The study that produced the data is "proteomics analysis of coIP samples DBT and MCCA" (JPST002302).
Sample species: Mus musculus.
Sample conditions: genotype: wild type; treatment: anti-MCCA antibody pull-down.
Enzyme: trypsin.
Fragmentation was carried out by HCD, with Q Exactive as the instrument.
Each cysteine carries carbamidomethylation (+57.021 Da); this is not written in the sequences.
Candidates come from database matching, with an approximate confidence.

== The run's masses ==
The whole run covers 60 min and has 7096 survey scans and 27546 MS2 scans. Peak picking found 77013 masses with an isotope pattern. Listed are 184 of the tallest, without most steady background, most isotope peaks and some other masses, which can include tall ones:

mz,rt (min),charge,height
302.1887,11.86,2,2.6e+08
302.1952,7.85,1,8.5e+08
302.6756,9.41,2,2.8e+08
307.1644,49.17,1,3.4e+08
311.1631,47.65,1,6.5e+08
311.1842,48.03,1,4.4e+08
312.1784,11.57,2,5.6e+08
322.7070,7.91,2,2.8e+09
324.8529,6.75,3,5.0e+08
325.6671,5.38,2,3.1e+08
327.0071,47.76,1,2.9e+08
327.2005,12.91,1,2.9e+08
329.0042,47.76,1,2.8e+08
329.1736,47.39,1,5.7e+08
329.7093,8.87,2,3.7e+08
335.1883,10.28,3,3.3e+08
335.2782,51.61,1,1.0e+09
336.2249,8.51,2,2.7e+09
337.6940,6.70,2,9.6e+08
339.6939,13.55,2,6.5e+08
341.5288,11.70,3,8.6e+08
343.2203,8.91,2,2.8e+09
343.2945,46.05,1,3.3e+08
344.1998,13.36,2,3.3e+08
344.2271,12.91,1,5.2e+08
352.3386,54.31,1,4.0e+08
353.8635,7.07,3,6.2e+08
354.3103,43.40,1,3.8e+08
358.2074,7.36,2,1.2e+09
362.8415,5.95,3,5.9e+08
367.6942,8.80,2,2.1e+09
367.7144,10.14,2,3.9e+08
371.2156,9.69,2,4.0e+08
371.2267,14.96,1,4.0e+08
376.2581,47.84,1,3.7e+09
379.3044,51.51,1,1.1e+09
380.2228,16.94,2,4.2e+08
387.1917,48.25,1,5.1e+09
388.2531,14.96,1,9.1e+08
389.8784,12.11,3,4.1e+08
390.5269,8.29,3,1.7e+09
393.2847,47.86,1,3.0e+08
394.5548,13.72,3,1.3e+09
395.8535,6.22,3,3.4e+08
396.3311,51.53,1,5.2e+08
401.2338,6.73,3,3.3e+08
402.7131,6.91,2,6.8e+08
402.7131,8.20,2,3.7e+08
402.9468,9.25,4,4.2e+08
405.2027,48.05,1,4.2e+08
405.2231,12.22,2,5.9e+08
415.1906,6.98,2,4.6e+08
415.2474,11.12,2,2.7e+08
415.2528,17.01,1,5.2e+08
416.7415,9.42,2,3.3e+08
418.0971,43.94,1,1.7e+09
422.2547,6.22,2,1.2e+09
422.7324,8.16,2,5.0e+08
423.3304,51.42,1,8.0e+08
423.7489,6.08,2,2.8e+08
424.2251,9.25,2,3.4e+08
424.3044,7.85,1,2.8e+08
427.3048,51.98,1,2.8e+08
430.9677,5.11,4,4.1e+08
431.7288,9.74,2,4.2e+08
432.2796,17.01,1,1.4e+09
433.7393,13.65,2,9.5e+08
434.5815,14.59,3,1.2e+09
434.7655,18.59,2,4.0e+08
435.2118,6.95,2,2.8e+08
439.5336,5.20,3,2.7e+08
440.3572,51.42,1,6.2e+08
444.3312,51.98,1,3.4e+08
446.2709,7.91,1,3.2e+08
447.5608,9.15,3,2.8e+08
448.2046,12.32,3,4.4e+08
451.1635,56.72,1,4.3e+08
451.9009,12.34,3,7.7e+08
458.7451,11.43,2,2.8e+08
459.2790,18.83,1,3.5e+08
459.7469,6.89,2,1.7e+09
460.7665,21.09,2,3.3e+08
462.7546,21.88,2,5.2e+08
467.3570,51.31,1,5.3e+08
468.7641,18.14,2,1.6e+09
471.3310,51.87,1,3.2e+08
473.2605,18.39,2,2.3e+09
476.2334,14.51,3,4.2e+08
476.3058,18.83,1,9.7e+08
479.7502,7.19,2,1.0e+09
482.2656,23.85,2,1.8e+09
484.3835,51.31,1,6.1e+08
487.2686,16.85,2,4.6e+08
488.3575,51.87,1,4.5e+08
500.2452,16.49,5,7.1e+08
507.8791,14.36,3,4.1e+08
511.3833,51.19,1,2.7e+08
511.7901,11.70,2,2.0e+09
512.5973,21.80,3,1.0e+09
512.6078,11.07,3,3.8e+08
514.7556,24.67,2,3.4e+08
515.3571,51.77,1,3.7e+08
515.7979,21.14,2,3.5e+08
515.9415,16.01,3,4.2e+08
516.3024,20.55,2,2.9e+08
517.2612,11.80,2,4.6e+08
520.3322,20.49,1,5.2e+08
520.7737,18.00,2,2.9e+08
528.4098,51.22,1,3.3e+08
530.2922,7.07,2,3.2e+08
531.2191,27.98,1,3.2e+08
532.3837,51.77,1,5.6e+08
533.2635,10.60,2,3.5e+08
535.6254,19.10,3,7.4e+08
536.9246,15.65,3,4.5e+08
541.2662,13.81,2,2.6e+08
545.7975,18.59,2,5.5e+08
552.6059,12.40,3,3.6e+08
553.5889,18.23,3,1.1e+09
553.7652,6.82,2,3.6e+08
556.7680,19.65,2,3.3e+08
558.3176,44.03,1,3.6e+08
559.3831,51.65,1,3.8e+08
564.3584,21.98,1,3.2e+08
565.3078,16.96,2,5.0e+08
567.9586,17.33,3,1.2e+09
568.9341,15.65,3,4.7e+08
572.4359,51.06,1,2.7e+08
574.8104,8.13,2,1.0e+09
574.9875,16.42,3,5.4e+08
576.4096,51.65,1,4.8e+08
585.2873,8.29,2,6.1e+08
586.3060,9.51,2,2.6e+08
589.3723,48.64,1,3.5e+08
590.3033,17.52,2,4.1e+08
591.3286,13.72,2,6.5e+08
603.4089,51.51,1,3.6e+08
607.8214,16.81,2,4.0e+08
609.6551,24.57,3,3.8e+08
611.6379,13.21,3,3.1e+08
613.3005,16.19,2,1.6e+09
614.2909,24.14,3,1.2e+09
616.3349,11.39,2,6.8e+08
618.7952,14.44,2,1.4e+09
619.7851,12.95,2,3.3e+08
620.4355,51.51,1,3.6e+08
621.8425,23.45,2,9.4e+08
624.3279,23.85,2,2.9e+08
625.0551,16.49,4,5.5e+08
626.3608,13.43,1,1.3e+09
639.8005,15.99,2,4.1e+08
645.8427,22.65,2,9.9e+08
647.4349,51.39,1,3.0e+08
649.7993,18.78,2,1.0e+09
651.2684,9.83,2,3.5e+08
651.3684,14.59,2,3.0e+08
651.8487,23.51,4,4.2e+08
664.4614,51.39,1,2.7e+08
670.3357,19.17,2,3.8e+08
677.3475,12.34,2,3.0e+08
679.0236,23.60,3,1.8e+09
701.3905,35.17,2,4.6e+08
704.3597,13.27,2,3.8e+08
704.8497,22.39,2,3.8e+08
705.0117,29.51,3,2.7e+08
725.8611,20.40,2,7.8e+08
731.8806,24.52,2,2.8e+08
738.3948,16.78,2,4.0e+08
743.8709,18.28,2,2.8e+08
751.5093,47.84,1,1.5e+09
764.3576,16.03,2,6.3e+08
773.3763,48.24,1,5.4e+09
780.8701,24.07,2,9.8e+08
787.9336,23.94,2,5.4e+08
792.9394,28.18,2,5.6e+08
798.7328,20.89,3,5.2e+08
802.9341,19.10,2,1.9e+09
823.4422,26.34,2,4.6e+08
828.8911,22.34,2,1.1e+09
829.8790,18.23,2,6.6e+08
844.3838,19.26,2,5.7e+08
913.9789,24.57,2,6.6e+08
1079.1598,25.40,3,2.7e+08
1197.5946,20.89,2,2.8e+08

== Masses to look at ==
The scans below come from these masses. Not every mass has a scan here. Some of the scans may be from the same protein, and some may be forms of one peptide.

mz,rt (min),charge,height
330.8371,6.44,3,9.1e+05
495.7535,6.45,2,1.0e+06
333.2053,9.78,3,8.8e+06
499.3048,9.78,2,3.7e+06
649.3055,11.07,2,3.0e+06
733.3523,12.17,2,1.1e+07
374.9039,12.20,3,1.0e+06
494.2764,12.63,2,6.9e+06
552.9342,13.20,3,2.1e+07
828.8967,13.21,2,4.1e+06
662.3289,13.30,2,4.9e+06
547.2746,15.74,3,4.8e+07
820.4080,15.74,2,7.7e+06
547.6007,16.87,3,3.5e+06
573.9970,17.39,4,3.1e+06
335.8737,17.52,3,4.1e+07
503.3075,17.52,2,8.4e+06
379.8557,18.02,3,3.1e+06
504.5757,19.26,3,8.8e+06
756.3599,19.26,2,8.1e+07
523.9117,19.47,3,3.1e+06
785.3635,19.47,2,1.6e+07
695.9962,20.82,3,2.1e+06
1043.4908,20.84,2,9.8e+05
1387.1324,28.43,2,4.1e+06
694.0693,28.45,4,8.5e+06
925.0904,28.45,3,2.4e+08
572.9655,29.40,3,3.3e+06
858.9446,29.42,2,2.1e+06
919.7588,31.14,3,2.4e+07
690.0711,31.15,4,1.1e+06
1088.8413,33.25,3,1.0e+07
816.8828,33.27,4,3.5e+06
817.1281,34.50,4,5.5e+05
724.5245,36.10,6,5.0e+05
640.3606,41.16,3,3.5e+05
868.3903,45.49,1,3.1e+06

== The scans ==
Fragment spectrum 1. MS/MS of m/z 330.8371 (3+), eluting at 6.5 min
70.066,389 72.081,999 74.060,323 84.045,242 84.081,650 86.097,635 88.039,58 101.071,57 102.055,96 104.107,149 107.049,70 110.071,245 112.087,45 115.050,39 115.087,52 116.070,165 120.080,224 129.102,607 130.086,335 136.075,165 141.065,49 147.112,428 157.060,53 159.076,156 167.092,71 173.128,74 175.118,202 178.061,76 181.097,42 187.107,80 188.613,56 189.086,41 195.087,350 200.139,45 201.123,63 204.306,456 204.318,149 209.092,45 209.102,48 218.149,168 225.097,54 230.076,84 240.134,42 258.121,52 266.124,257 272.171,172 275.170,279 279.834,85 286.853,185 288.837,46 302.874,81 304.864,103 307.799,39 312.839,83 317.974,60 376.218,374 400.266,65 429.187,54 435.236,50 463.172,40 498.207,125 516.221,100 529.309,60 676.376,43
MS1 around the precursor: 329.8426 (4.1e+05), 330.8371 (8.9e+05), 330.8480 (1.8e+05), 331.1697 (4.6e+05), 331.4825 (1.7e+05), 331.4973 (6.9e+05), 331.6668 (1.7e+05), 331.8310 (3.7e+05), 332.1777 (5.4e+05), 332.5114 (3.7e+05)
Candidate sequences:
1) GHAYSVTGAK, 99%
From: Calpain-1 catalytic subunit (Capn1, O35350)
Interpreted peaks: imm. V (72.081), y1²⁺ (74.060), imm. K-NH3 (84.081), imm. H (110.071), y1-H2O (129.102), y1-NH3 (130.086), imm. Y (136.075), internal TG-H2O (141.065), y1 (147.112), internal TG (159.076), a2 (167.092), internal SV (187.107), y4²⁺ (188.613), b2 (195.087), y2-H2O (200.139), y2-NH3 (201.123), internal HA (209.102), y2 (218.149), b3 (266.124), y3 (275.170), y4 (376.218), b4 (429.187), b5-H2O (498.207), b5 (516.221)

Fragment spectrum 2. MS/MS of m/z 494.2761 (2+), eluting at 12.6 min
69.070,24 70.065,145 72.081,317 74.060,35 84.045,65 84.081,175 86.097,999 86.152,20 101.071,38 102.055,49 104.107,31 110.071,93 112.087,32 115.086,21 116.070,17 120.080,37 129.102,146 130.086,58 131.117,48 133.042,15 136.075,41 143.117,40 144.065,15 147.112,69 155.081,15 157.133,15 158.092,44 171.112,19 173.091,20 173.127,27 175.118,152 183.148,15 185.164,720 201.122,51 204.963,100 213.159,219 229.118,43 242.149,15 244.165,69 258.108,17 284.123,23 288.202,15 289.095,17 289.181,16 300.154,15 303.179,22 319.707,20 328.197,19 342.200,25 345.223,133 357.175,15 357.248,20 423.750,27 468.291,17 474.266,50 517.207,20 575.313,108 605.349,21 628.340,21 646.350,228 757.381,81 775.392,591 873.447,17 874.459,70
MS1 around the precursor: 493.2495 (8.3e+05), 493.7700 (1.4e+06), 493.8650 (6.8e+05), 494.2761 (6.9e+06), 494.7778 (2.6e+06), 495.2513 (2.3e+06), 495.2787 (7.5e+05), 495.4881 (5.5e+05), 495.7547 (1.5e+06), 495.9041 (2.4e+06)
Candidate sequences:
1) LVEATEGLR, 99%
From: Laminin subunit beta-2 (Lamb2, Q61292)
Interpreted peaks: imm. V (72.081), imm. T (74.060), imm. E-H2O (84.045), imm. L/I (86.097), imm. E (102.055), imm. R-NH3 (112.087), internal GL-CO (143.117), internal AT-H2O (155.081), y1-NH3 (158.092), internal GL (171.112), internal AT (173.091), y1 (175.118), a2 (185.164), internal VE-CO (201.122), b2 (213.159), internal VE (229.118), y2 (288.202), internal VEA (300.154), y3-NH3 (328.197), b3 (342.200), y3 (345.223), y4 (474.266), y5 (575.313), y6-H2O (628.340), y6 (646.350), y7-H2O (757.381), y7 (775.392), y8 (874.459)

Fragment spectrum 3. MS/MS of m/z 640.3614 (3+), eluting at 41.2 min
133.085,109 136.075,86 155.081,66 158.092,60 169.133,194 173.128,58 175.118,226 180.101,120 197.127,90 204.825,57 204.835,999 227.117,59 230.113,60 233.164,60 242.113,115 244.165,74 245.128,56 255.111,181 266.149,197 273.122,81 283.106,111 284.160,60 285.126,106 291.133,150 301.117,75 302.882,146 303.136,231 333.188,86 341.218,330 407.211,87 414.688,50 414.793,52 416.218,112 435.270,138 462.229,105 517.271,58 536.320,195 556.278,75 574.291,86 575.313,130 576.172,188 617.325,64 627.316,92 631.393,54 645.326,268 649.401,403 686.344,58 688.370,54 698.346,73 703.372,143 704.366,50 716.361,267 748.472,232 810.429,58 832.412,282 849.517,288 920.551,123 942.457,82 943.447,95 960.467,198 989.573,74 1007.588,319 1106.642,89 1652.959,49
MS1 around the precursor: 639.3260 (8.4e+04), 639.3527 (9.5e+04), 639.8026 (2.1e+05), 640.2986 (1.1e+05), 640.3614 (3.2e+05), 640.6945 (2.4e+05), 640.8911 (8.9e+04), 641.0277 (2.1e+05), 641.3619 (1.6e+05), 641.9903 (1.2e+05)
Candidate sequences:
1) (ac)-LM(ox)ITGAAPVSATVLTFLR, 85%
From: Long-chain-fatty-acid--CoA ligase 1 (Acsl1, P41216)
Interpreted peaks: y1-NH3 (158.092), y1 (175.118), internal TGA (230.113), internal PVS-H2O (266.149), internal PVS (284.160), b2-H2O (285.126), b2 (303.136), b3 (416.218), y3 (435.270), b4 (517.271), y4 (536.320), b5-H2O (556.278), b5 (574.291), b6-H2O (627.316), y5-H2O (631.393), b6 (645.326), y5 (649.401), a7 (688.370), b7-H2O (698.346), b7 (716.361), y6 (748.472), y7 (849.517), y8 (920.551), y9-H2O (989.573), y9 (1007.588), y10 (1106.642)

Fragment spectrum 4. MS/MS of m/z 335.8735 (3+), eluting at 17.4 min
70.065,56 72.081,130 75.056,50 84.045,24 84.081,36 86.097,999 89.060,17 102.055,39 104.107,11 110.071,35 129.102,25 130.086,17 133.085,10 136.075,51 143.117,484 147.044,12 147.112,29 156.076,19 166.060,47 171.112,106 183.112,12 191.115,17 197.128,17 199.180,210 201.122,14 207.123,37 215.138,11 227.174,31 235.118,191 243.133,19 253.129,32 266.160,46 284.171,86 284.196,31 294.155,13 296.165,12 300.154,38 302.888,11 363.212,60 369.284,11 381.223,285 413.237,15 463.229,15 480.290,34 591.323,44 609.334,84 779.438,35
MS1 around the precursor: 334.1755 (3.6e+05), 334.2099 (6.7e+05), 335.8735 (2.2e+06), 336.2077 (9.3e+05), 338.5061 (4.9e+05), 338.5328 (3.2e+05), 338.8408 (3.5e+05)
Candidate sequences:
1) LIGIEVPHK, 99%
From: Sarcalumenin (Srl, Q7TQ48)
Interpreted peaks: imm. P (70.065), imm. V (72.081), imm. E-H2O (84.045), imm. K-NH3 (84.081), imm. L/I (86.097), imm. E (102.055), imm. H (110.071), y1-H2O (129.102), y1-NH3 (130.086), internal IG-CO (143.117), y1 (147.112), internal IG (171.112), y3²⁺ (191.115), internal VP (197.128), a2 (199.180), internal PH-CO (207.123), internal IE-CO (215.138), b2 (227.174), internal PH (235.118), internal IE (243.133), y2-H2O (266.160), y2 (284.171), b3 (284.196), y5-H2O²⁺ (296.165), internal GIE (300.154), y3-H2O (363.212), y3 (381.223), internal IGIE (413.237), internal EVPH (463.229), y4 (480.290), y5-H2O (591.323), y5 (609.334), y7 (779.438)

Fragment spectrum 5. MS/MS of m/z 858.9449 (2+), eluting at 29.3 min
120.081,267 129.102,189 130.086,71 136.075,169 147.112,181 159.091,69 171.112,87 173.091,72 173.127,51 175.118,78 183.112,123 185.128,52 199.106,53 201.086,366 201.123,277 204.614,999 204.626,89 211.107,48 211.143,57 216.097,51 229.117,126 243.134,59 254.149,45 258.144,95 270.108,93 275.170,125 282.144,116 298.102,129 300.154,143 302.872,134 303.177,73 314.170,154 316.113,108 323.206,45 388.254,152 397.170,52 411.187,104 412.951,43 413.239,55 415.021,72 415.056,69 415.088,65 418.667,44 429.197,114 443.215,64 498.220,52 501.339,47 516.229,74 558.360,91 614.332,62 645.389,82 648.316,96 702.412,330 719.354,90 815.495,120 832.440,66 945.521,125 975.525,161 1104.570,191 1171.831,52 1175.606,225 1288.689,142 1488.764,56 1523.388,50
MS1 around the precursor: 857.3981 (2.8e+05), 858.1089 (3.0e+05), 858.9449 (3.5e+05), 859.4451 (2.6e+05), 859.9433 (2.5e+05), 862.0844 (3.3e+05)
Candidate sequences:
1) EVAELAECIGSGLIQK, 99%
From: Long-chain-fatty-acid--CoA ligase 1 (Acsl1, P41216)
Interpreted peaks: y1-H2O (129.102), y1-NH3 (130.086), y1 (147.112), a2 (201.123), b2-H2O (211.107), b2 (229.117), y2-NH3 (258.144), y2 (275.170), b3-H2O (282.144), b3 (300.154), internal AEL (314.170), y3 (388.254), b4-H2O (411.187), internal VAEL (413.239), b4 (429.197), internal ELAE (443.215), y4 (501.339), y5 (558.360), y6 (645.389), y7 (702.412), y8 (815.495), y9 (975.525), y10 (1104.570), y11 (1175.606), y12 (1288.689), y14 (1488.764)

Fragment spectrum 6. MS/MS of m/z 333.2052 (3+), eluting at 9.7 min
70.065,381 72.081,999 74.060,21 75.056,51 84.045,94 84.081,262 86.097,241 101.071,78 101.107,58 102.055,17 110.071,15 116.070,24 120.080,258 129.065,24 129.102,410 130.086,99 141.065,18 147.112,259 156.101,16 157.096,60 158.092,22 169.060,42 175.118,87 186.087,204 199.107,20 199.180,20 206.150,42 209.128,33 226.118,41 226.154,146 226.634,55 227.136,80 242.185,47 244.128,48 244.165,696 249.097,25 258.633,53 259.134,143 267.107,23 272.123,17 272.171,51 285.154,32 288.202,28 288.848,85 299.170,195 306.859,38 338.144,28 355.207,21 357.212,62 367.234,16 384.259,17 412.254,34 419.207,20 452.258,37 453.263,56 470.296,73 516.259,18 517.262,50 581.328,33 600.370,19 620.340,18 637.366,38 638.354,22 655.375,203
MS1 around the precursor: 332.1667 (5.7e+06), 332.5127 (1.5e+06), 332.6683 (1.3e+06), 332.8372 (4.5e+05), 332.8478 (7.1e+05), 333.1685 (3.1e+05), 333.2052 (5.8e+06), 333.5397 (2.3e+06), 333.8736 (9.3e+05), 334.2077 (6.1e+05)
Candidate sequences:
1) VGQLLKDPK, 98%
From: ATP synthase peripheral stalk subunit OSCP, mitochondrial (Atp5po, Q9DB20)
Interpreted peaks: imm. P (70.065), imm. V (72.081), y1²⁺ (74.060), imm. Q-NH3 (84.045), imm. K-NH3 (84.081), imm. L/I (86.097), imm. Q (101.071), imm. K (101.107), a2 (129.102), y1-NH3 (130.086), y1 (147.112), b2 (157.096), internal GQ-CO (158.092), internal GQ (186.087), y2-H2O (226.154), y2-NH3 (227.136), internal LK (242.185), internal KD (244.128), y2 (244.165), b3 (285.154), internal GQL (299.170), internal LKD (357.212), y7-H2O²⁺ (412.254), internal LLKD (470.296), y5 (600.370)

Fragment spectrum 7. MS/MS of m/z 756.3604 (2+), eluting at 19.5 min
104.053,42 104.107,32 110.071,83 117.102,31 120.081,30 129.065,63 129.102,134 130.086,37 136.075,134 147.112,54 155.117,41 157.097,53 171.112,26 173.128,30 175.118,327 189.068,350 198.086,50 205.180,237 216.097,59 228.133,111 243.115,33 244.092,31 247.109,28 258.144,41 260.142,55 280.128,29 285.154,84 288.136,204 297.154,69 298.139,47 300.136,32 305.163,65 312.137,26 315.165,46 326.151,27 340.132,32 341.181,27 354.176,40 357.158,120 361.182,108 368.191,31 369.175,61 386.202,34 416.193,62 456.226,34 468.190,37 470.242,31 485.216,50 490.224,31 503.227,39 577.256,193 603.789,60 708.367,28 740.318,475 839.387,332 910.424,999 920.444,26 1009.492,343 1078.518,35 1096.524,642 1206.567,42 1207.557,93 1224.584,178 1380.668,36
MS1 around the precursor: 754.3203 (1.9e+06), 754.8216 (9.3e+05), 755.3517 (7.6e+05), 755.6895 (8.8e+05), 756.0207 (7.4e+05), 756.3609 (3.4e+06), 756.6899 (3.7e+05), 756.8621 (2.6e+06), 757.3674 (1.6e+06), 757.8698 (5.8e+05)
Candidate sequences:
1) MGVQSVAVYSEADR, 99%
From: Methylcrotonoyl-CoA carboxylase subunit alpha, mitochondrial (Mccc1, Q99MR8)
Interpreted peaks: imm. M (104.053), internal GV-CO (129.102), imm. Y (136.075), internal GV (157.097), internal VA (171.112), y1 (175.118), b2 (189.068), internal QS-H2O (198.086), internal QS (216.097), internal VQ (228.133), internal SVA (258.144), a3 (260.142), internal GVQ (285.154), b3 (288.136), internal VQS-H2O (297.154), internal VQS (315.165), y3 (361.182), internal QSVA (386.202), b4 (416.193), b5-H2O (485.216), y4 (490.224), b5 (503.227), y5 (577.256), y11-H2O²⁺ (603.789), y6 (740.318), y7 (839.387), y8 (910.424), y9 (1009.492), y10-H2O (1078.518), y10 (1096.524), y11-H2O (1206.567), y11-NH3 (1207.557), y11 (1224.584), y13 (1380.668)

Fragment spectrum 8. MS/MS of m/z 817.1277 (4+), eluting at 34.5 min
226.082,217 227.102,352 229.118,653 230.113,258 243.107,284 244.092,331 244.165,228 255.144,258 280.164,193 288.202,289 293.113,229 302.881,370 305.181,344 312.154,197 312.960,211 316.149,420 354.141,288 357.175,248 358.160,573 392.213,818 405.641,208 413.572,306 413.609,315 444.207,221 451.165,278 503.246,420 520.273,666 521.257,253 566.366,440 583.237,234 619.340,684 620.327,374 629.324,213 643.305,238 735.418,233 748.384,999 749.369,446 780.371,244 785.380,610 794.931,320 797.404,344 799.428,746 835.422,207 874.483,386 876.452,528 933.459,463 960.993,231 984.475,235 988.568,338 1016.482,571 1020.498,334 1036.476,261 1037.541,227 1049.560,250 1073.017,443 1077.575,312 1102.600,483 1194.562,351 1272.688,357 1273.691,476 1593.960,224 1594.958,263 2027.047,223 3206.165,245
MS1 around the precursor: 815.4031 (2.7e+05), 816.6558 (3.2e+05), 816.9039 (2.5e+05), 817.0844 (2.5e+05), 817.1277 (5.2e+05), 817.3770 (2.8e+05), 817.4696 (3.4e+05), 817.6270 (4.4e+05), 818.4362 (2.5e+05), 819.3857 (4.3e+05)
Candidate sequences:
1) DIENQYETQITQ(deam)IEHEVSSSGQEVQSSAK, 90%
From: Keratin, type I cytoskeletal 9 (KRT9, P35527, Homo sapiens) (or a close relative), a common contaminant
Interpreted peaks: b2 (229.118), y3 (305.181), internal EVS (316.149), internal IEN (357.175), b3 (358.160), y4 (392.213), internal EVQS (444.207), y5-NH3 (503.246), y5 (520.273), b5-NH3 (583.237), y6 (619.340), y7 (748.384), y15²⁺ (780.371), y8 (876.452), y9 (933.459), y19²⁺ (1016.482), y10 (1020.498), b17²⁺ (1036.476), y20²⁺ (1073.017), y12 (1194.562)

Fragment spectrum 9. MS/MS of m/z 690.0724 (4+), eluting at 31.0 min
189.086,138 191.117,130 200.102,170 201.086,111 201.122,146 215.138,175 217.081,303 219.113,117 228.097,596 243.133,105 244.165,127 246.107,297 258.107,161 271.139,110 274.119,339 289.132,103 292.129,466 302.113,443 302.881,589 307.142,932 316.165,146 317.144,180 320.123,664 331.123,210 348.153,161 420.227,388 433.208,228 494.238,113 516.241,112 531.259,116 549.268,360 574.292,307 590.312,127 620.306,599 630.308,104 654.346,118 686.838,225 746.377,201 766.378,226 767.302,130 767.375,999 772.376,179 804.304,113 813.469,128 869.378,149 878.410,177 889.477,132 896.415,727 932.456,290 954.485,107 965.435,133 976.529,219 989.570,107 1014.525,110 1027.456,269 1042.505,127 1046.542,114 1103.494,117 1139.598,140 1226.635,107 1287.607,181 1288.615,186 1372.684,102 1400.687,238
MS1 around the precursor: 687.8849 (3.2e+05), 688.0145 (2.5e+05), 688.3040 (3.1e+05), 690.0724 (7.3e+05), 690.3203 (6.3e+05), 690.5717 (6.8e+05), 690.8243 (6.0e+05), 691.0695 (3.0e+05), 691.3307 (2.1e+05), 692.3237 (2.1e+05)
Candidate sequences:
1) SSAAQAIHPGYGFLSENMEFAELCK, 99%
From: Methylcrotonoyl-CoA carboxylase subunit alpha, mitochondrial (Mccc1, Q99MR8)
Interpreted peaks: internal SE-CO (189.086), internal FA-CO (191.117), internal AQ (200.102), internal AE (201.086), internal LS (201.122), internal EL-CO (215.138), internal SE (217.081), internal FA (219.113), b3-H2O (228.097), internal EL (243.133), b3 (246.107), internal AAQ (271.139), internal LC (274.119), y2-H2O (289.132), y2 (307.142), b4 (317.144), internal SEN (331.123), internal EFA (348.153), y3 (420.227), b6 (516.241), y4-H2O (531.259), y4 (549.268), y5 (620.306), b8 (766.378), y6 (767.375), y7-H2O (878.410), y7 (896.415), y8 (1027.456), b13 (1287.607), b13+i (1288.615), b14 (1400.687)

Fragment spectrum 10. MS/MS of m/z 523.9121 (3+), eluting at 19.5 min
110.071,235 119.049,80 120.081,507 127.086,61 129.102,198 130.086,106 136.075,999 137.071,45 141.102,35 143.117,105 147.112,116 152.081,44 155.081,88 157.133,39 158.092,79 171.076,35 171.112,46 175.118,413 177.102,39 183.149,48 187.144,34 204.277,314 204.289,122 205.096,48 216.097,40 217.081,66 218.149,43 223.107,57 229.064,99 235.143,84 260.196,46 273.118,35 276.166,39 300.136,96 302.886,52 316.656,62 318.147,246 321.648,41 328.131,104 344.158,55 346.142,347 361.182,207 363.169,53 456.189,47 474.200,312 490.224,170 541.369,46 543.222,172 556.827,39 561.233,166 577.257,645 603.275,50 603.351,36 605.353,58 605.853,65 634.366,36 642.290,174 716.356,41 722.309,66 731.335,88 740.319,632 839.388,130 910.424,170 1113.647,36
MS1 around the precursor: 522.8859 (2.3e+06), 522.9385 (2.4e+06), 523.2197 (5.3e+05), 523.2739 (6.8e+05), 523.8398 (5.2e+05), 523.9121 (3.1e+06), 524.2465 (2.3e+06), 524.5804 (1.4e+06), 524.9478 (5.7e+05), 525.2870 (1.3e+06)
Compared with scan 7, the neutral mass is about 58.01 Da heavier. The peaks in common include scan 7's y1, y3, y4, y5, y6, y7 and y8. Shifted by that mass: that scan's b3 to 346.142, b4 to 474.200, b5 to 561.233.
Candidate sequences:
1) (ac)-M(ox)GVQSVAVYSEADR, 99%
From: Methylcrotonoyl-CoA carboxylase subunit alpha, mitochondrial (Mccc1, Q99MR8)
Interpreted peaks: imm. Y (136.075), internal VA-CO (143.117), y1-NH3 (158.092), internal VA (171.112), y1 (175.118), internal QS (216.097), internal SE (217.081), b2-H2O (229.064), y2-NH3 (273.118), a3 (318.147), b3-H2O (328.131), y3-NH3 (344.158), b3 (346.142), y3 (361.182), b4-H2O (456.189), b4 (474.200), y4 (490.224), b5-H2O (543.222), b5 (561.233), y5 (577.257), b6-H2O (642.290), y6-H2O (722.309), b7 (731.335), y6 (740.319), y7 (839.388), y8 (910.424)

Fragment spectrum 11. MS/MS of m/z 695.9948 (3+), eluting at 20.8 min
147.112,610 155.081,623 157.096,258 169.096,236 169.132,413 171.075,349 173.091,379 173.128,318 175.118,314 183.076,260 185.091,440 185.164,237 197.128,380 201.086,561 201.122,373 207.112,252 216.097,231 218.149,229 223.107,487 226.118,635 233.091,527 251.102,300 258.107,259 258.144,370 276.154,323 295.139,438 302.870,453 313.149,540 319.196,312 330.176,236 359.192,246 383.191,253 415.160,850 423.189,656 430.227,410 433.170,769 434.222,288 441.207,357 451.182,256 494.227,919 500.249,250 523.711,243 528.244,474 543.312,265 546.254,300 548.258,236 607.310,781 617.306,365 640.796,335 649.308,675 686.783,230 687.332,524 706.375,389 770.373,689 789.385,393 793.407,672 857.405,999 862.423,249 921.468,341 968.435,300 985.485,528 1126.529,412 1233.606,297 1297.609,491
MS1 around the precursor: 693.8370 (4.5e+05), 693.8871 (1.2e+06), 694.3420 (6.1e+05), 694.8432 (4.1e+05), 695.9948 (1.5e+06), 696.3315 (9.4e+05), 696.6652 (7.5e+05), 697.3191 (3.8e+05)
Candidate sequences:
1) EAYSIGPAPSQQSYLAM(ox)EK, 99%
From: Methylcrotonoyl-CoA carboxylase subunit alpha, mitochondrial (Mccc1, Q99MR8)
Interpreted peaks: y1 (147.112), internal GP (155.081), internal PS-CO (157.096), internal PA (169.096), a2 (173.091), internal SI-CO (173.128), b2-H2O (183.076), internal PS (185.091), b2 (201.086), internal SI (201.122), internal SQ (216.097), internal YS-CO (223.107), internal GPA (226.118), internal YS-H2O (233.091), internal YS (251.102), y2-H2O (258.144), y2 (276.154), internal PSQ-H2O (295.139), internal PSQ (313.149), y3-CH4SO (359.192), y3 (423.189), y4-CH4SO (430.227), b4-H2O (433.170), internal PSQQ (441.207), b4 (451.182), y4 (494.227), internal PSQQS (528.244), y5-CH4SO (543.312), b5-H2O (546.254), y9-H2O²⁺ (548.258), y5 (607.310), y11-CH4SO²⁺ (617.306), y11-NH3²⁺ (640.796), y11²⁺ (649.308), y6-CH4SO (706.375), y6 (770.373), b8 (789.385), y7-CH4SO (793.407), y7 (857.405), y8-CH4SO (921.468), y8-NH3 (968.435), y11-CH4SO (1233.606), y11 (1297.609)

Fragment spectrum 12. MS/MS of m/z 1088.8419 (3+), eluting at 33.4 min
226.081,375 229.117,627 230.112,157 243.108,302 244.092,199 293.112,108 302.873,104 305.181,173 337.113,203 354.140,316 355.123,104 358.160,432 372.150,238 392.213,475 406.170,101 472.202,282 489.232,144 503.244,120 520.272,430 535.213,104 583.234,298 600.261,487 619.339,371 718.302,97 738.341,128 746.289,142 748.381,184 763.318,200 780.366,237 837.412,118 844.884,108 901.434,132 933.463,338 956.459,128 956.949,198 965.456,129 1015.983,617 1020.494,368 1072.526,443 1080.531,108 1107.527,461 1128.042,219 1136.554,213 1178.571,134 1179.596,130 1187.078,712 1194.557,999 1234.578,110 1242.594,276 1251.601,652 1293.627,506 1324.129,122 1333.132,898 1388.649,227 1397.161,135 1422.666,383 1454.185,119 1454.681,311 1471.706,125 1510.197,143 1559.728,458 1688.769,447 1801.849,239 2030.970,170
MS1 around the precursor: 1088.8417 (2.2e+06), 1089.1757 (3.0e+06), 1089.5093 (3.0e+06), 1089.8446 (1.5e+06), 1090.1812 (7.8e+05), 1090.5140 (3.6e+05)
Relative to scan 8, this peptide measures about 0.98 Da lighter. Recurring here: that scan's y4, y5, y6, y7, y9, y10, y12 and y15²⁺. Moved by the same mass, divided by the ion's charge: that scan's y19²⁺ to 1015.983, y20²⁺ to 1072.526.
Candidate sequences:
1) DIENQYETQITQIEHEVSSSGQEVQSSAK, 99%
From: Keratin, type I cytoskeletal 9 (KRT9, P35527, Homo sapiens) (or a close relative), a common contaminant
Interpreted peaks: internal EN-H2O (226.081), b2 (229.117), internal TQ (230.112), internal NQ (243.108), internal EN (244.092), internal YE (293.112), y3 (305.181), internal ENQ-H2O (354.140), b3 (358.160), internal ENQ (372.150), y4 (392.213), internal NQY (406.170), b4 (472.202), y5-NH3 (503.244), y5 (520.272), internal ENQY (535.213), b5-NH3 (583.234), b5 (600.261), y6 (619.339), y7 (748.381), b6 (763.318), y15²⁺ (780.366), y16²⁺ (844.884), y17²⁺ (901.434), y9 (933.463), y18-H2O²⁺ (956.459), y18-NH3²⁺ (956.949), y18²⁺ (965.456), y19²⁺ (1015.983), y10 (1020.494), y20²⁺ (1072.526), y11 (1107.527), y21-NH3²⁺ (1128.042), y21²⁺ (1136.554), y22-NH3²⁺ (1178.571), y22²⁺ (1187.078), y12 (1194.557), y23-H2O²⁺ (1242.594), y23²⁺ (1251.601), y13 (1293.627), y24-H2O²⁺ (1324.129), y24²⁺ (1333.132), y25-NH3²⁺ (1388.649), y25²⁺ (1397.161), y14 (1422.666), y26²⁺ (1454.185), y26²⁺+i (1454.681), y27-NH3²⁺ (1510.197), y15 (1559.728), y16 (1688.769), y17 (1801.849), y19 (2030.970)

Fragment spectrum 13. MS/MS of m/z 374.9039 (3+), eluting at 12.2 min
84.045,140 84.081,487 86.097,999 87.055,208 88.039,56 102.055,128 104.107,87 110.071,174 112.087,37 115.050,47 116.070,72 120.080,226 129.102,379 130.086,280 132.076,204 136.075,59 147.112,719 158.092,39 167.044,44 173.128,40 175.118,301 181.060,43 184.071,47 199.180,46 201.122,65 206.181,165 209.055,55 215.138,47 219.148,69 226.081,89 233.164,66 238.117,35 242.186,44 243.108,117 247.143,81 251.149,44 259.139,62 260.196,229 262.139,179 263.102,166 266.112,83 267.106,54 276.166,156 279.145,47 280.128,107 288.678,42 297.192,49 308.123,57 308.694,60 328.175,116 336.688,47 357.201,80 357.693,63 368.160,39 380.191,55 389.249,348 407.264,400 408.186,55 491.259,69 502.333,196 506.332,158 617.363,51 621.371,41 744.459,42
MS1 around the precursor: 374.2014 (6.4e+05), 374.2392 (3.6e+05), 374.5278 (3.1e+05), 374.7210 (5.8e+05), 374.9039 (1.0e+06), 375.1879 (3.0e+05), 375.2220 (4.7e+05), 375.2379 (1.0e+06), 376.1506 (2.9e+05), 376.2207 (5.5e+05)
Candidate sequences:
1) KLHELIITR, 99%
From: Calpain-1 catalytic subunit (Capn1, O35350)
Interpreted peaks: imm. E-H2O (84.045), imm. K-NH3 (84.081), imm. L/I (86.097), imm. E (102.055), imm. H (110.071), imm. R-NH3 (112.087), y1-NH3 (158.092), y1 (175.118), b2 (242.186), y2-NH3 (259.139), y2 (276.166), internal LHE (380.191), y3 (389.249), b4-NH3 (491.259), y4 (502.333), b5 (621.371), y6 (744.459)

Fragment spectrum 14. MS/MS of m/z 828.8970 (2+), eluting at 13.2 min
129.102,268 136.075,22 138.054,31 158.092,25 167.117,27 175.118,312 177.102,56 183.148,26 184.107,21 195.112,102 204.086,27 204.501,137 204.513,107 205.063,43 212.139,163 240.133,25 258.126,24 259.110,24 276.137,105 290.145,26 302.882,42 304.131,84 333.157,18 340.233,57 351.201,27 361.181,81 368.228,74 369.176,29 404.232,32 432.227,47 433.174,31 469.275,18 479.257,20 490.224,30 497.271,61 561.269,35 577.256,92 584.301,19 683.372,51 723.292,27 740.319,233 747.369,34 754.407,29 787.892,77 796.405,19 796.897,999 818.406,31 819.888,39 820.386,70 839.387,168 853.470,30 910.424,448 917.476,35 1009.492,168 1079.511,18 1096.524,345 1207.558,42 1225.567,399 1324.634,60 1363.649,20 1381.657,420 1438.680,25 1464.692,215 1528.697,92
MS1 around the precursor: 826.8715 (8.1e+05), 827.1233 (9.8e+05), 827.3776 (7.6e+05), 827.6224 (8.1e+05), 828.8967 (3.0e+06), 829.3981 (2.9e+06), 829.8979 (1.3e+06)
Compared with scan 10, this peptide measures about 87.06 Da heavier. The peaks in common include that scan's y1, y3, y4, y5, y6, y7 and y8. Shifted by that mass: that scan's b4 to 561.269 (b5 here), b7 to 818.406 (b8 here).
Candidate sequences:
1) KM(ox)GVQ(deam)SVAVYSEADR, 99%
From: Methylcrotonoyl-CoA carboxylase subunit alpha, mitochondrial (Mccc1, Q99MR8)
Interpreted peaks: imm. Y (136.075), y1-NH3 (158.092), y1 (175.118), internal M(ox)G (205.063), b2-CH4SO (212.139), b2-H2O (258.126), b2-NH3 (259.110), b2 (276.137), y2 (290.145), internal M(ox)GV (304.131), b3 (333.157), y3 (361.181), b4-CH4SO (368.228), a4 (404.232), b4 (432.227), internal M(ox)GVQ(deam) (433.174), y4 (490.224), b5-CH4SO (497.271), b5 (561.269), y5 (577.256), b6-CH4SO (584.301), b7-CH4SO (683.372), y6-NH3 (723.292), y6 (740.319), b7 (747.369), b8-CH4SO (754.407), parent-CH4SO²⁺ (796.897), b8 (818.406), parent-H2O²⁺ (819.888), parent-NH3²⁺ (820.386), y7 (839.387), b9-CH4SO (853.470), y8 (910.424), b9 (917.476), y9 (1009.492), y10 (1096.524), y11-H2O (1207.558), y11 (1225.567), y12 (1324.634), y13-H2O (1363.649), y13 (1381.657), y14-CH4SO (1464.692), y14 (1528.697)

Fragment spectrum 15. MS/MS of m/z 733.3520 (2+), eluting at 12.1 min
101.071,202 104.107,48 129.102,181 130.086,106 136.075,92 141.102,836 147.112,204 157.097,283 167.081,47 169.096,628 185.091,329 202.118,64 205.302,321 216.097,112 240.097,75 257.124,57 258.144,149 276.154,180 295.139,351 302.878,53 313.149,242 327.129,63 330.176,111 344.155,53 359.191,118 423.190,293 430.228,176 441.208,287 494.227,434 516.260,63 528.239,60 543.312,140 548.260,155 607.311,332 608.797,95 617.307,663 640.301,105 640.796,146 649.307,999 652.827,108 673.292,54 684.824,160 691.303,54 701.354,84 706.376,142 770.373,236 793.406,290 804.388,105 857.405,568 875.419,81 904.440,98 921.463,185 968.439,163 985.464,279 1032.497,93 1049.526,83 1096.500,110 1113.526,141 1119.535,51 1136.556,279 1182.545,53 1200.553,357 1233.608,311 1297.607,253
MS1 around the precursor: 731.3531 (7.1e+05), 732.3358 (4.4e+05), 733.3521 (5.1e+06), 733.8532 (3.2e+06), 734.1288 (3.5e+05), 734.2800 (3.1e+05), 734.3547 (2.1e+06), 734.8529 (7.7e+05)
Relative to scan 11, this peptide measures about 620.27 Da lighter. Shared peaks include scan 11's y2, y3, y4, y5, y6, y7, y11 and y11²⁺.
Candidate sequences:
1) PAPSQQSYLAM(ox)EK, 99%
From: Methylcrotonoyl-CoA carboxylase subunit alpha, mitochondrial (Mccc1, Q99MR8)
Interpreted peaks: imm. Q (101.071), y1-H2O (129.102), y1-NH3 (130.086), imm. Y (136.075), a2 (141.102), y1 (147.112), internal PS-CO (157.097), internal PS-H2O (167.081), b2 (169.096), internal PS (185.091), internal SQ (216.097), internal QQ (257.124), y2-H2O (258.144), y2 (276.154), internal PSQ-H2O (295.139), internal PSQ (313.149), internal SQQ (344.155), y3-CH4SO (359.191), y3 (423.190), y4-CH4SO (430.228), internal PSQQ (441.208), y4 (494.227), internal PSQQS (528.239), y5-CH4SO (543.312), y9-H2O²⁺ (548.260), y5 (607.311), y11-CH4SO²⁺ (617.307), y11-H2O²⁺ (640.301), y11-NH3²⁺ (640.796), y11²⁺ (649.307), y12-CH4SO²⁺ (652.827), y12²⁺ (684.824), internal PSQQSY (691.303), parent-CH4SO²⁺ (701.354), y6-CH4SO (706.376), y6 (770.373), y7-CH4SO (793.406), y7 (857.405), y8-CH4SO (921.463), y8-NH3 (968.439), y8 (985.464), y9-CH4SO (1049.526), y9-NH3 (1096.500), y9 (1113.526), y10-CH4SO (1136.556), y10-H2O (1182.545), y10 (1200.553), y11-CH4SO (1233.608), y11 (1297.607)

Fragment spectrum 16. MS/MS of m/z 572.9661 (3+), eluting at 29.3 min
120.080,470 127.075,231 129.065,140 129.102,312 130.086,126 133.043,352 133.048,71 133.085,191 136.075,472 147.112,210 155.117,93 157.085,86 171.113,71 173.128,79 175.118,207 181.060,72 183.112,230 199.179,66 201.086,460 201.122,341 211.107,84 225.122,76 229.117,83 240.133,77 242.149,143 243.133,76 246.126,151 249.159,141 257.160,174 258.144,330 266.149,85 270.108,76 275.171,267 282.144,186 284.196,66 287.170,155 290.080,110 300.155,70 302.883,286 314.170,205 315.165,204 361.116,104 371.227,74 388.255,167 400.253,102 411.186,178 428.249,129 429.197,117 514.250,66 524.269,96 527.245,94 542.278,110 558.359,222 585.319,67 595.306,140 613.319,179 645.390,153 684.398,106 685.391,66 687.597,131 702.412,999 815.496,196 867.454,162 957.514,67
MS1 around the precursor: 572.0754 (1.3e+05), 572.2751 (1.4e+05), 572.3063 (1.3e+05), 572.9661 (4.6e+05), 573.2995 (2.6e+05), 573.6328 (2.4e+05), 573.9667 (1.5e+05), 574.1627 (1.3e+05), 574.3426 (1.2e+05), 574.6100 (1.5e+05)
The same neutral mass as scan 5, in a different charge state and at about the same time. Shared peaks include scan 5's b4, y1, y2, y3, y5, y6, y7 and y8.
Candidate sequences:
1) EVAELAECIGSGLIQK, 99%
From: Long-chain-fatty-acid--CoA ligase 1 (Acsl1, P41216)
Interpreted peaks: y1-H2O (129.102), y1-NH3 (130.086), imm. C(cam) (133.043), y1 (147.112), internal VA (171.113), internal AE (201.086), a2 (201.122), b2-H2O (211.107), internal EL-H2O (225.122), b2 (229.117), internal IQ (242.149), internal EL (243.133), y2-H2O (257.160), y2-NH3 (258.144), y2 (275.171), b3-H2O (282.144), internal GLI (284.196), internal EC (290.080), b3 (300.155), internal AEL (314.170), internal IGSG (315.165), internal AEC (361.116), y3-NH3 (371.227), y3 (388.255), b4-H2O (411.186), b4 (429.197), b5-H2O (524.269), b5 (542.278), y5 (558.359), a6 (585.319), b6-H2O (595.306), b6 (613.319), y6 (645.390), y7-H2O (684.398), y7-NH3 (685.391), y7 (702.412), y8 (815.496), y9-H2O (957.514)

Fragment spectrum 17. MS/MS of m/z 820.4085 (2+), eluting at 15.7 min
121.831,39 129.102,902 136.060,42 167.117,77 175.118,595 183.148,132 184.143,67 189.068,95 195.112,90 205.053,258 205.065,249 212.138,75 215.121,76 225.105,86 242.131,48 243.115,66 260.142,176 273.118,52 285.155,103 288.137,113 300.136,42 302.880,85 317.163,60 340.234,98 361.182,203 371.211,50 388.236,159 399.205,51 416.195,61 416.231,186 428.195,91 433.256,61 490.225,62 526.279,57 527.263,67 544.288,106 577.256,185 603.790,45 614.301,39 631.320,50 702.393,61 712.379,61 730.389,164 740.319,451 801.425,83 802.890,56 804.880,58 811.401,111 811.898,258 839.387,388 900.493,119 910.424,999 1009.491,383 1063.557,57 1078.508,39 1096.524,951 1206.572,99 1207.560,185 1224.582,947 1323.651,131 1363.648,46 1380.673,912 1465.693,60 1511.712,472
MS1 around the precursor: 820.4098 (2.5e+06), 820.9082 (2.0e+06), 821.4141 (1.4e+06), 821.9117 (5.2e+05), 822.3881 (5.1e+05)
Compared with scan 7, this peptide measures about 128.10 Da heavier. Recurring here: that scan's y5, y6, y7, y8, y9, y10, y11 and y13. Moved by the same mass: scan 7's b2 to 317.163 (b3 here), b3 to 416.231 (b4 here), b4 to 544.288 (b5 here), b5 to 631.320 (b6 here).
Candidate sequences:
1) KMGVQSVAVYSEADR, 99%
From: Methylcrotonoyl-CoA carboxylase subunit alpha, mitochondrial (Mccc1, Q99MR8)
Interpreted peaks: y1 (175.118), internal MG (189.068), b2-H2O (242.131), b2-NH3 (243.115), b2 (260.142), y2-NH3 (273.118), internal GVQ (285.155), internal MGV (288.137), b3-NH3 (300.136), b3 (317.163), y3 (361.182), a4 (388.236), b4-NH3 (399.205), internal MGVQ (416.195), b4 (416.231), y4 (490.225), b5-H2O (526.279), b5-NH3 (527.263), b5 (544.288), y5 (577.256), y11-H2O²⁺ (603.790), b6-NH3 (614.301), b6 (631.320), a7 (702.393), b7-H2O (712.379), b7 (730.389), y6 (740.319), b8 (801.425), parent-H2O²⁺ (811.401), parent-NH3²⁺ (811.898), y7 (839.387), b9 (900.493), y8 (910.424), y9 (1009.491), b10 (1063.557), y10-H2O (1078.508), y10 (1096.524), y11-H2O (1206.572), y11-NH3 (1207.560), y11 (1224.582), y12 (1323.651), y13-NH3 (1363.648), y13 (1380.673), b14 (1465.693), y14 (1511.712)

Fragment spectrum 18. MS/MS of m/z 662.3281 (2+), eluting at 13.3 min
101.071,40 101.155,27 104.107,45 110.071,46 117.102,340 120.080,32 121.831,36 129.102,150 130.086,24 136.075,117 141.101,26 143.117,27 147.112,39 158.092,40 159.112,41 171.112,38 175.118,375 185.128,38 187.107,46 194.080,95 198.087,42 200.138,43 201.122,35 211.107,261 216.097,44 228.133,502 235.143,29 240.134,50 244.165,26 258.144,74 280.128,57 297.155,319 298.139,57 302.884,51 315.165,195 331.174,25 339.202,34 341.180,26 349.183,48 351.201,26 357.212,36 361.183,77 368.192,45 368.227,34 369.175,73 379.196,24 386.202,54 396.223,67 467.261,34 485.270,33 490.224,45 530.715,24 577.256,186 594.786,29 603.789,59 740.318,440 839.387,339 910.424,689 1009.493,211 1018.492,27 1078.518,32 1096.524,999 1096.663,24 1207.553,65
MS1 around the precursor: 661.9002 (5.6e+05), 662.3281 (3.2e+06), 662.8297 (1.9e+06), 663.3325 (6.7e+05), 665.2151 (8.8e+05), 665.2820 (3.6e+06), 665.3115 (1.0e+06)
Relative to scan 7, this peptide measures about 188.06 Da lighter. Recurring here: that scan's y3, y4, y5, y6, y7, y8, y9 and y10. Moved by the same mass: scan 7's b4 to 228.133 (b2 here), b5 to 315.165 (b3 here).
Candidate sequences:
1) VQSVAVYSEADR, 99%
From: Methylcrotonoyl-CoA carboxylase subunit alpha, mitochondrial (Mccc1, Q99MR8)
Interpreted peaks: imm. Q (101.071), imm. Y (136.075), internal VA-CO (143.117), y1-NH3 (158.092), internal SV-CO (159.112), internal VA (171.112), y1 (175.118), internal SV (187.107), internal QS-H2O (198.087), a2 (200.138), b2-NH3 (211.107), internal QS (216.097), b2 (228.133), internal SVA-H2O (240.134), internal SVA (258.144), b3-H2O (297.155), b3-NH3 (298.139), b3 (315.165), internal SVAV (357.212), y3 (361.183), internal QSVA (386.202), b4-H2O (396.223), b5-H2O (467.261), b5 (485.270), y4 (490.224), y5 (577.256), y11-H2O²⁺ (603.789), y6 (740.318), y7 (839.387), y8 (910.424), y9 (1009.493), y10-H2O (1078.518), y10 (1096.524), y11-NH3 (1207.553)

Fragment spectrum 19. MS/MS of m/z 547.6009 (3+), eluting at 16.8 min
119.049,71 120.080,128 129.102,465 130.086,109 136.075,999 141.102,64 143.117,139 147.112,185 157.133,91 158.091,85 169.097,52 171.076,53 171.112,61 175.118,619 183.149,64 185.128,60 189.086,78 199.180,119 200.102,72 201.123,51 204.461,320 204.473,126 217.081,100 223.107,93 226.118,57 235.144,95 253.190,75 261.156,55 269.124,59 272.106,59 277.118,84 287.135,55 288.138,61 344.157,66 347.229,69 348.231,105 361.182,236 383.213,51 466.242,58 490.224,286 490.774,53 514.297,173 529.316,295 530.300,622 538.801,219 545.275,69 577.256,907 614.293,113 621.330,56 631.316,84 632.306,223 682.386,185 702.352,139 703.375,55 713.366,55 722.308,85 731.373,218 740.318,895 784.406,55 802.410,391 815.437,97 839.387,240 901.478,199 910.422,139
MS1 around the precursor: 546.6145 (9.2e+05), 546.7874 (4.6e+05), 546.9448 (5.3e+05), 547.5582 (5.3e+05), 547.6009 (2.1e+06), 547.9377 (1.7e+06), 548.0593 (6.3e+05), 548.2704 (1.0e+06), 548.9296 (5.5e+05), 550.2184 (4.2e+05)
Relative to scan 17, this peptide measures about 0.98 Da heavier. Recurring here: scan 17's y1, y3, y4, y5, y6, y7 and y8. Shifted by that mass: that scan's b5 to 545.275, b6 to 632.306, b7 to 731.373, b8 to 802.410, b9 to 901.478.
Candidate sequences:
1) KMGVQ(deam)SVAVYSEADR, 95%
From: Methylcrotonoyl-CoA carboxylase subunit alpha, mitochondrial (Mccc1, Q99MR8)
Interpreted peaks: imm. Y (136.075), internal VA-CO (143.117), y1-NH3 (158.091), internal VA (171.112), y1 (175.118), internal Q(deam)S-CO (189.086), internal Q(deam)S (217.081), internal MGV (288.138), y3-NH3 (344.157), y3 (361.182), y4 (490.224), b5 (545.275), y5 (577.256), b6-H2O (614.293), b6 (632.306), a7 (703.375), b7-H2O (713.366), y6-H2O (722.308), b7 (731.373), y6 (740.318), b8-H2O (784.406), b8 (802.410), y7 (839.387), b9 (901.478), y8 (910.422)

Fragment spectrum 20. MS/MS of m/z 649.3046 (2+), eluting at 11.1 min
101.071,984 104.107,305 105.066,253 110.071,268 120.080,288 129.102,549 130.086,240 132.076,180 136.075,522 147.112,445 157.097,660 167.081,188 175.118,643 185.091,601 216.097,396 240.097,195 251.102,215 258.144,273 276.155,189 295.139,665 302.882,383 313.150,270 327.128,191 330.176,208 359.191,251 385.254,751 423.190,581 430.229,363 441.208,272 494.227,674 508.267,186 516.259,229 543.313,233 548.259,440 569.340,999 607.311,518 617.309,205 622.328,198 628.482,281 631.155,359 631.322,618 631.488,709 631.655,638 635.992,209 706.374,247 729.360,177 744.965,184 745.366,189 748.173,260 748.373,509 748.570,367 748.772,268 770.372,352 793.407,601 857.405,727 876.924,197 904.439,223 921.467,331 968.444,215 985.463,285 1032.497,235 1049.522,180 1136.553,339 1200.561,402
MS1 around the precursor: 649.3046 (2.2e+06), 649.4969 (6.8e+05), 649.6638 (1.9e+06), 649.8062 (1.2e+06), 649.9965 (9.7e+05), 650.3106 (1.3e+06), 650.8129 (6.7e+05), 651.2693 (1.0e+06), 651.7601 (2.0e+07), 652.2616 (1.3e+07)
Relative to scan 15, this peptide measures about 168.09 Da lighter. Recurring here: that scan's y2, y3, y4, y5, y6, y7, y8 and y10.
Candidate sequences:
1) PSQQSYLAM(ox)EK, 99%
From: Methylcrotonoyl-CoA carboxylase subunit alpha, mitochondrial (Mccc1, Q99MR8)
Interpreted peaks: imm. Q (101.071), y1-H2O (129.102), y1-NH3 (130.086), imm. Y (136.075), y1 (147.112), a2 (157.097), b2-H2O (167.081), b2 (185.091), y2-H2O (258.144), y2 (276.155), b3-H2O (295.139), b3 (313.150), y3-CH4SO (359.191), y3 (423.190), y4-CH4SO (430.229), b4 (441.208), y4 (494.227), y5-CH4SO (543.313), y9-H2O²⁺ (548.259), y5 (607.311), parent-CH4SO²⁺ (617.309), y6-CH4SO (706.374), y6 (770.372), y7-CH4SO (793.407), y7 (857.405), y8-CH4SO (921.467), y8-NH3 (968.444), y8 (985.463), y9-CH4SO (1049.522), y10-CH4SO (1136.553), y10 (1200.561)

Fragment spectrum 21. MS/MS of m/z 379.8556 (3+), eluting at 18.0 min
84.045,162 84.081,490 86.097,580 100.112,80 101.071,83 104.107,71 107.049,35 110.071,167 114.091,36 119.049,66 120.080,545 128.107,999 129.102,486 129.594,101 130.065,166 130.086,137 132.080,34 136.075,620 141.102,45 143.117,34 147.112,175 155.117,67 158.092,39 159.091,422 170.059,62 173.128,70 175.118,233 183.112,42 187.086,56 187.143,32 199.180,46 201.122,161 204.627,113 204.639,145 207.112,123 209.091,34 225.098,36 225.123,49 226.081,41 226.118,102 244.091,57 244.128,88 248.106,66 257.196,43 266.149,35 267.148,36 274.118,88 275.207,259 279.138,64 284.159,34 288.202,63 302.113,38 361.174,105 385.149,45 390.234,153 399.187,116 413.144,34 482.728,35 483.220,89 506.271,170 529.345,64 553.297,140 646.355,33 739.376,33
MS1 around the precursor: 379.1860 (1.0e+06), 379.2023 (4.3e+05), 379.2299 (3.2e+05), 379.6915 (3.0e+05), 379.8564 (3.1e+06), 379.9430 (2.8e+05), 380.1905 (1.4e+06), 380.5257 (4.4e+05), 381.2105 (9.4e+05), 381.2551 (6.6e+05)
Candidate sequences:
1) (ac)-IQDWYDKK, 90%
From: Keratin, type I cytoskeletal 9 (KRT9, P35527, Homo sapiens) (or a close relative), a common contaminant
Interpreted peaks: imm. Q-NH3 (84.045), imm. K-NH3 (84.081), imm. L/I (86.097), imm. Q (101.071), a1 (128.107), y1-H2O (129.102), y2-NH3²⁺ (129.594), y1-NH3 (130.086), imm. Y (136.075), y1 (147.112), imm. W (159.091), internal QD (244.091), internal DK (244.128), y2-H2O (257.196), b2-H2O (266.149), internal DW-CO (274.118), y2 (275.207), b2 (284.159), internal DW (302.113), y3 (390.234), b3 (399.187), y7-H2O²⁺ (482.728), y7-NH3²⁺ (483.220), y4 (553.297), y5 (739.376)

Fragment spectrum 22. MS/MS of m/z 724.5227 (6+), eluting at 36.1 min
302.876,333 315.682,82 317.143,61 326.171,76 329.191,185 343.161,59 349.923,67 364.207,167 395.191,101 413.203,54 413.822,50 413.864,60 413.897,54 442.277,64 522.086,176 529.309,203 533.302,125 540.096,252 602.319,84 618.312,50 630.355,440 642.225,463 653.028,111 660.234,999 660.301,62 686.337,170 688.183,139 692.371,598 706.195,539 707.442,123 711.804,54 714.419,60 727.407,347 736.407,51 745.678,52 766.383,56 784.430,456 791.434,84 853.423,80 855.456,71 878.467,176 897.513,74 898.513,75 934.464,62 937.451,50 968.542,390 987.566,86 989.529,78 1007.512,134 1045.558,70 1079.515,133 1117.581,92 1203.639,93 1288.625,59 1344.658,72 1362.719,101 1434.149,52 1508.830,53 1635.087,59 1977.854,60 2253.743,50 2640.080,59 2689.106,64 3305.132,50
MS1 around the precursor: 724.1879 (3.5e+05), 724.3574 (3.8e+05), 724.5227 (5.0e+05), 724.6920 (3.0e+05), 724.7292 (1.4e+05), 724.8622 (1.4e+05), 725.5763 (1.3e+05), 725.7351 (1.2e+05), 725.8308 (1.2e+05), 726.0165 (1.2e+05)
Candidate sequences:
1) SSAAQAIHPGYGFLSEN(deam)M(ox)EFAELCKQEGIIFIGPPSSAIR with an M+2 precursor, 35%
2) SSAAQAIHPGYGFLSENM(ox)EFAELCKQEGIIFIGPPSSAIR with an M+3 precursor, 10%
3) SSAAQAIHPGYGFLSENM(ox)EFAELCKQ(deam)EGIIFIGPPSSAIR with an M+2 precursor, 10%
Deamidation and a 13C precursor both add about 1 Da.
From: Methylcrotonoyl-CoA carboxylase subunit alpha, mitochondrial (Mccc1, Q99MR8), if the peptide is right
Interpreted peaks, assuming the first: y6²⁺ (315.682), b4 (317.143), y7²⁺ (364.207), y5 (533.302), y6 (630.355), y7 (727.407), b8 (766.383), y8 (784.430), y9 (897.513), y9+i (898.513)

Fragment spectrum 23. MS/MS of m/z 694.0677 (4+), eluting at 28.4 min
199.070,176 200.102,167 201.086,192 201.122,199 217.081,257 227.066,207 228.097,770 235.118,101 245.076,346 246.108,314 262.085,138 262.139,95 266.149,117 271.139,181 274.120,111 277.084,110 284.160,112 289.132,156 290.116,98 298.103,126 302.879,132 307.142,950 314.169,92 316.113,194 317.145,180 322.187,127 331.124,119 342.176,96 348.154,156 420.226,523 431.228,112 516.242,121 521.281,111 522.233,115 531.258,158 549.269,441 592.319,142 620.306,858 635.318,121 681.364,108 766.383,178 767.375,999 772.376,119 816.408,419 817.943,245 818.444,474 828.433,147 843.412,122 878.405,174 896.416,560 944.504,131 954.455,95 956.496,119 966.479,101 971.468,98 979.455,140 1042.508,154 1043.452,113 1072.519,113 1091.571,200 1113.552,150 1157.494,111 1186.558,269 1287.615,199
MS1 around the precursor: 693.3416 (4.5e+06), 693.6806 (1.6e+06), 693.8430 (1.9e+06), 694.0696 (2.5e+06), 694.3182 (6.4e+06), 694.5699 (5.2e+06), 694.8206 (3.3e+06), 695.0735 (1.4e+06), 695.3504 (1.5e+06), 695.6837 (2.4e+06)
Relative to scan 9, this peptide measures about 15.98 Da heavier. Shared peaks include scan 9's b8, b13, y2, y3, y4, y5, y6 and y7. Moved by the same mass: scan 9's y8 to 1043.452.
Candidate sequences:
1) SSAAQAIHPGYGFLSENM(ox)EFAELCK, 99%
From: Methylcrotonoyl-CoA carboxylase subunit alpha, mitochondrial (Mccc1, Q99MR8)
Interpreted peaks: internal SE-H2O (199.070), internal AQ (200.102), internal AE (201.086), internal LS (201.122), internal SE (217.081), b3-H2O (228.097), internal HP (235.118), b3 (246.108), internal NM(ox) (262.085), internal AAQ (271.139), internal LC (274.120), internal M(ox)E (277.084), y2-H2O (289.132), y2-NH3 (290.116), y2 (307.142), internal AEL (314.169), b4 (317.145), internal AIH (322.187), internal SEN (331.124), internal AAQA (342.176), internal EFA (348.154), y3 (420.226), b6 (516.242), y8²⁺ (522.233), y4-H2O (531.258), y4 (549.269), y5 (620.306), internal PGYGFL (635.318), b8 (766.383), y6 (767.375), y7-H2O (878.405), y7 (896.416), y8-CH4SO (979.455), y8 (1043.452), y9 (1157.494), b13 (1287.615)

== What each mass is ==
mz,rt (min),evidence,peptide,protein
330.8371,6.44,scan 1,GHAYSVTGAK,Capn1
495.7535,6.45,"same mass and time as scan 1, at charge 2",GHAYSVTGAK,Capn1
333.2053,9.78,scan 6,VGQLLKDPK,Atp5po
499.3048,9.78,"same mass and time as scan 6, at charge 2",VGQLLKDPK,Atp5po
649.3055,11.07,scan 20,PSQQSYLAM(ox)EK,Mccc1
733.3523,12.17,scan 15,PAPSQQSYLAM(ox)EK,Mccc1
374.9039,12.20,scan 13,KLHELIITR,Capn1
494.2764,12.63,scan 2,LVEATEGLR,Lamb2
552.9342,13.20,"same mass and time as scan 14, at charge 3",KM(ox)GVQ(deam)SVAVYSEADR,Mccc1
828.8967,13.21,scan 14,KM(ox)GVQ(deam)SVAVYSEADR,Mccc1
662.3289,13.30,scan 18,VQSVAVYSEADR,Mccc1
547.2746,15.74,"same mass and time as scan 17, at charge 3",KMGVQSVAVYSEADR,Mccc1
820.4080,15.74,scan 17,KMGVQSVAVYSEADR,Mccc1
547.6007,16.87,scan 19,KMGVQ(deam)SVAVYSEADR,Mccc1
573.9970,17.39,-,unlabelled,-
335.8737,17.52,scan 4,LIGIEVPHK,Srl
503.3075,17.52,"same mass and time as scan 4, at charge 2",LIGIEVPHK,Srl
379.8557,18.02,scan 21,(ac)-IQDWYDKK,"KRT9 of Homo sapiens (or a close relative), a contaminant"
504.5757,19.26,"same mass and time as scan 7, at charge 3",MGVQSVAVYSEADR,Mccc1
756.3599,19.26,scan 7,MGVQSVAVYSEADR,Mccc1
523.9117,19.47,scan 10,(ac)-M(ox)GVQSVAVYSEADR,Mccc1
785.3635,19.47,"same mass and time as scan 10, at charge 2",(ac)-M(ox)GVQSVAVYSEADR,Mccc1
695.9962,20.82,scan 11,EAYSIGPAPSQQSYLAM(ox)EK,Mccc1
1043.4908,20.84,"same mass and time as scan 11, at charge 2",EAYSIGPAPSQQSYLAM(ox)EK,Mccc1
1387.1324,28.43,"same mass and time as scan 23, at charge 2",SSAAQAIHPGYGFLSENM(ox)EFAELCK,Mccc1
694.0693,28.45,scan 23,SSAAQAIHPGYGFLSENM(ox)EFAELCK,Mccc1
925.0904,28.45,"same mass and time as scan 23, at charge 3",SSAAQAIHPGYGFLSENM(ox)EFAELCK,Mccc1
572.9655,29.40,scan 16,EVAELAECIGSGLIQK,Acsl1
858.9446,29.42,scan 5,EVAELAECIGSGLIQK,Acsl1
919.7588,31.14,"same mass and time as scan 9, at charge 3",SSAAQAIHPGYGFLSENMEFAELCK,Mccc1
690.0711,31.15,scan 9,SSAAQAIHPGYGFLSENMEFAELCK,Mccc1
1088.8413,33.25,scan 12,DIENQYETQITQIEHEVSSSGQEVQSSAK,"KRT9 of Homo sapiens (or a close relative), a contaminant"
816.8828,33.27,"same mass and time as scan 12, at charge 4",DIENQYETQITQIEHEVSSSGQEVQSSAK,"KRT9 of Homo sapiens (or a close relative), a contaminant"
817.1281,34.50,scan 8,DIENQYETQITQ(deam)IEHEVSSSGQEVQSSAK,"KRT9 of Homo sapiens (or a close relative), a contaminant"
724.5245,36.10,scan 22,SSAAQAIHPGYGFLSEN(deam)M(ox)EFAELCKQEGIIFIGPPSSAIR with an M+2 precursor (only a guess),"Mccc1, if the peptide is right"
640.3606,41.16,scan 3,(ac)-LM(ox)ITGAAPVSATVLTFLR,Acsl1
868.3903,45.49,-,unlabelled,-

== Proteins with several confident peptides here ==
- Scans 1 and 13: 2 peptides of Calpain-1 catalytic subunit (Capn1, O35350). These scans cover residues 271-280 and 653-661 of its 713 residues.
- Scans 3, 5 and 16: 2 peptides of Long-chain-fatty-acid--CoA ligase 1 (Acsl1, P41216). These scans cover residues 126-141 and 431-448 of its 699 residues.
- Scans 7, 9, 10, 11, 14, 15, 17, 18, 19, 20 and 23: 7 peptides of Methylcrotonoyl-CoA carboxylase subunit alpha, mitochondrial (Mccc1, Q99MR8). These scans cover residues 66-80, 90-108 and 115-139 of its 717 residues. Scan 22 may belong here too.
- Scans 8, 12 and 21: 2 peptides of Keratin, type I cytoskeletal 9 (KRT9, P35527, Homo sapiens), a common contaminant. These scans cover residues 185-192 and 340-368 of its 623 residues.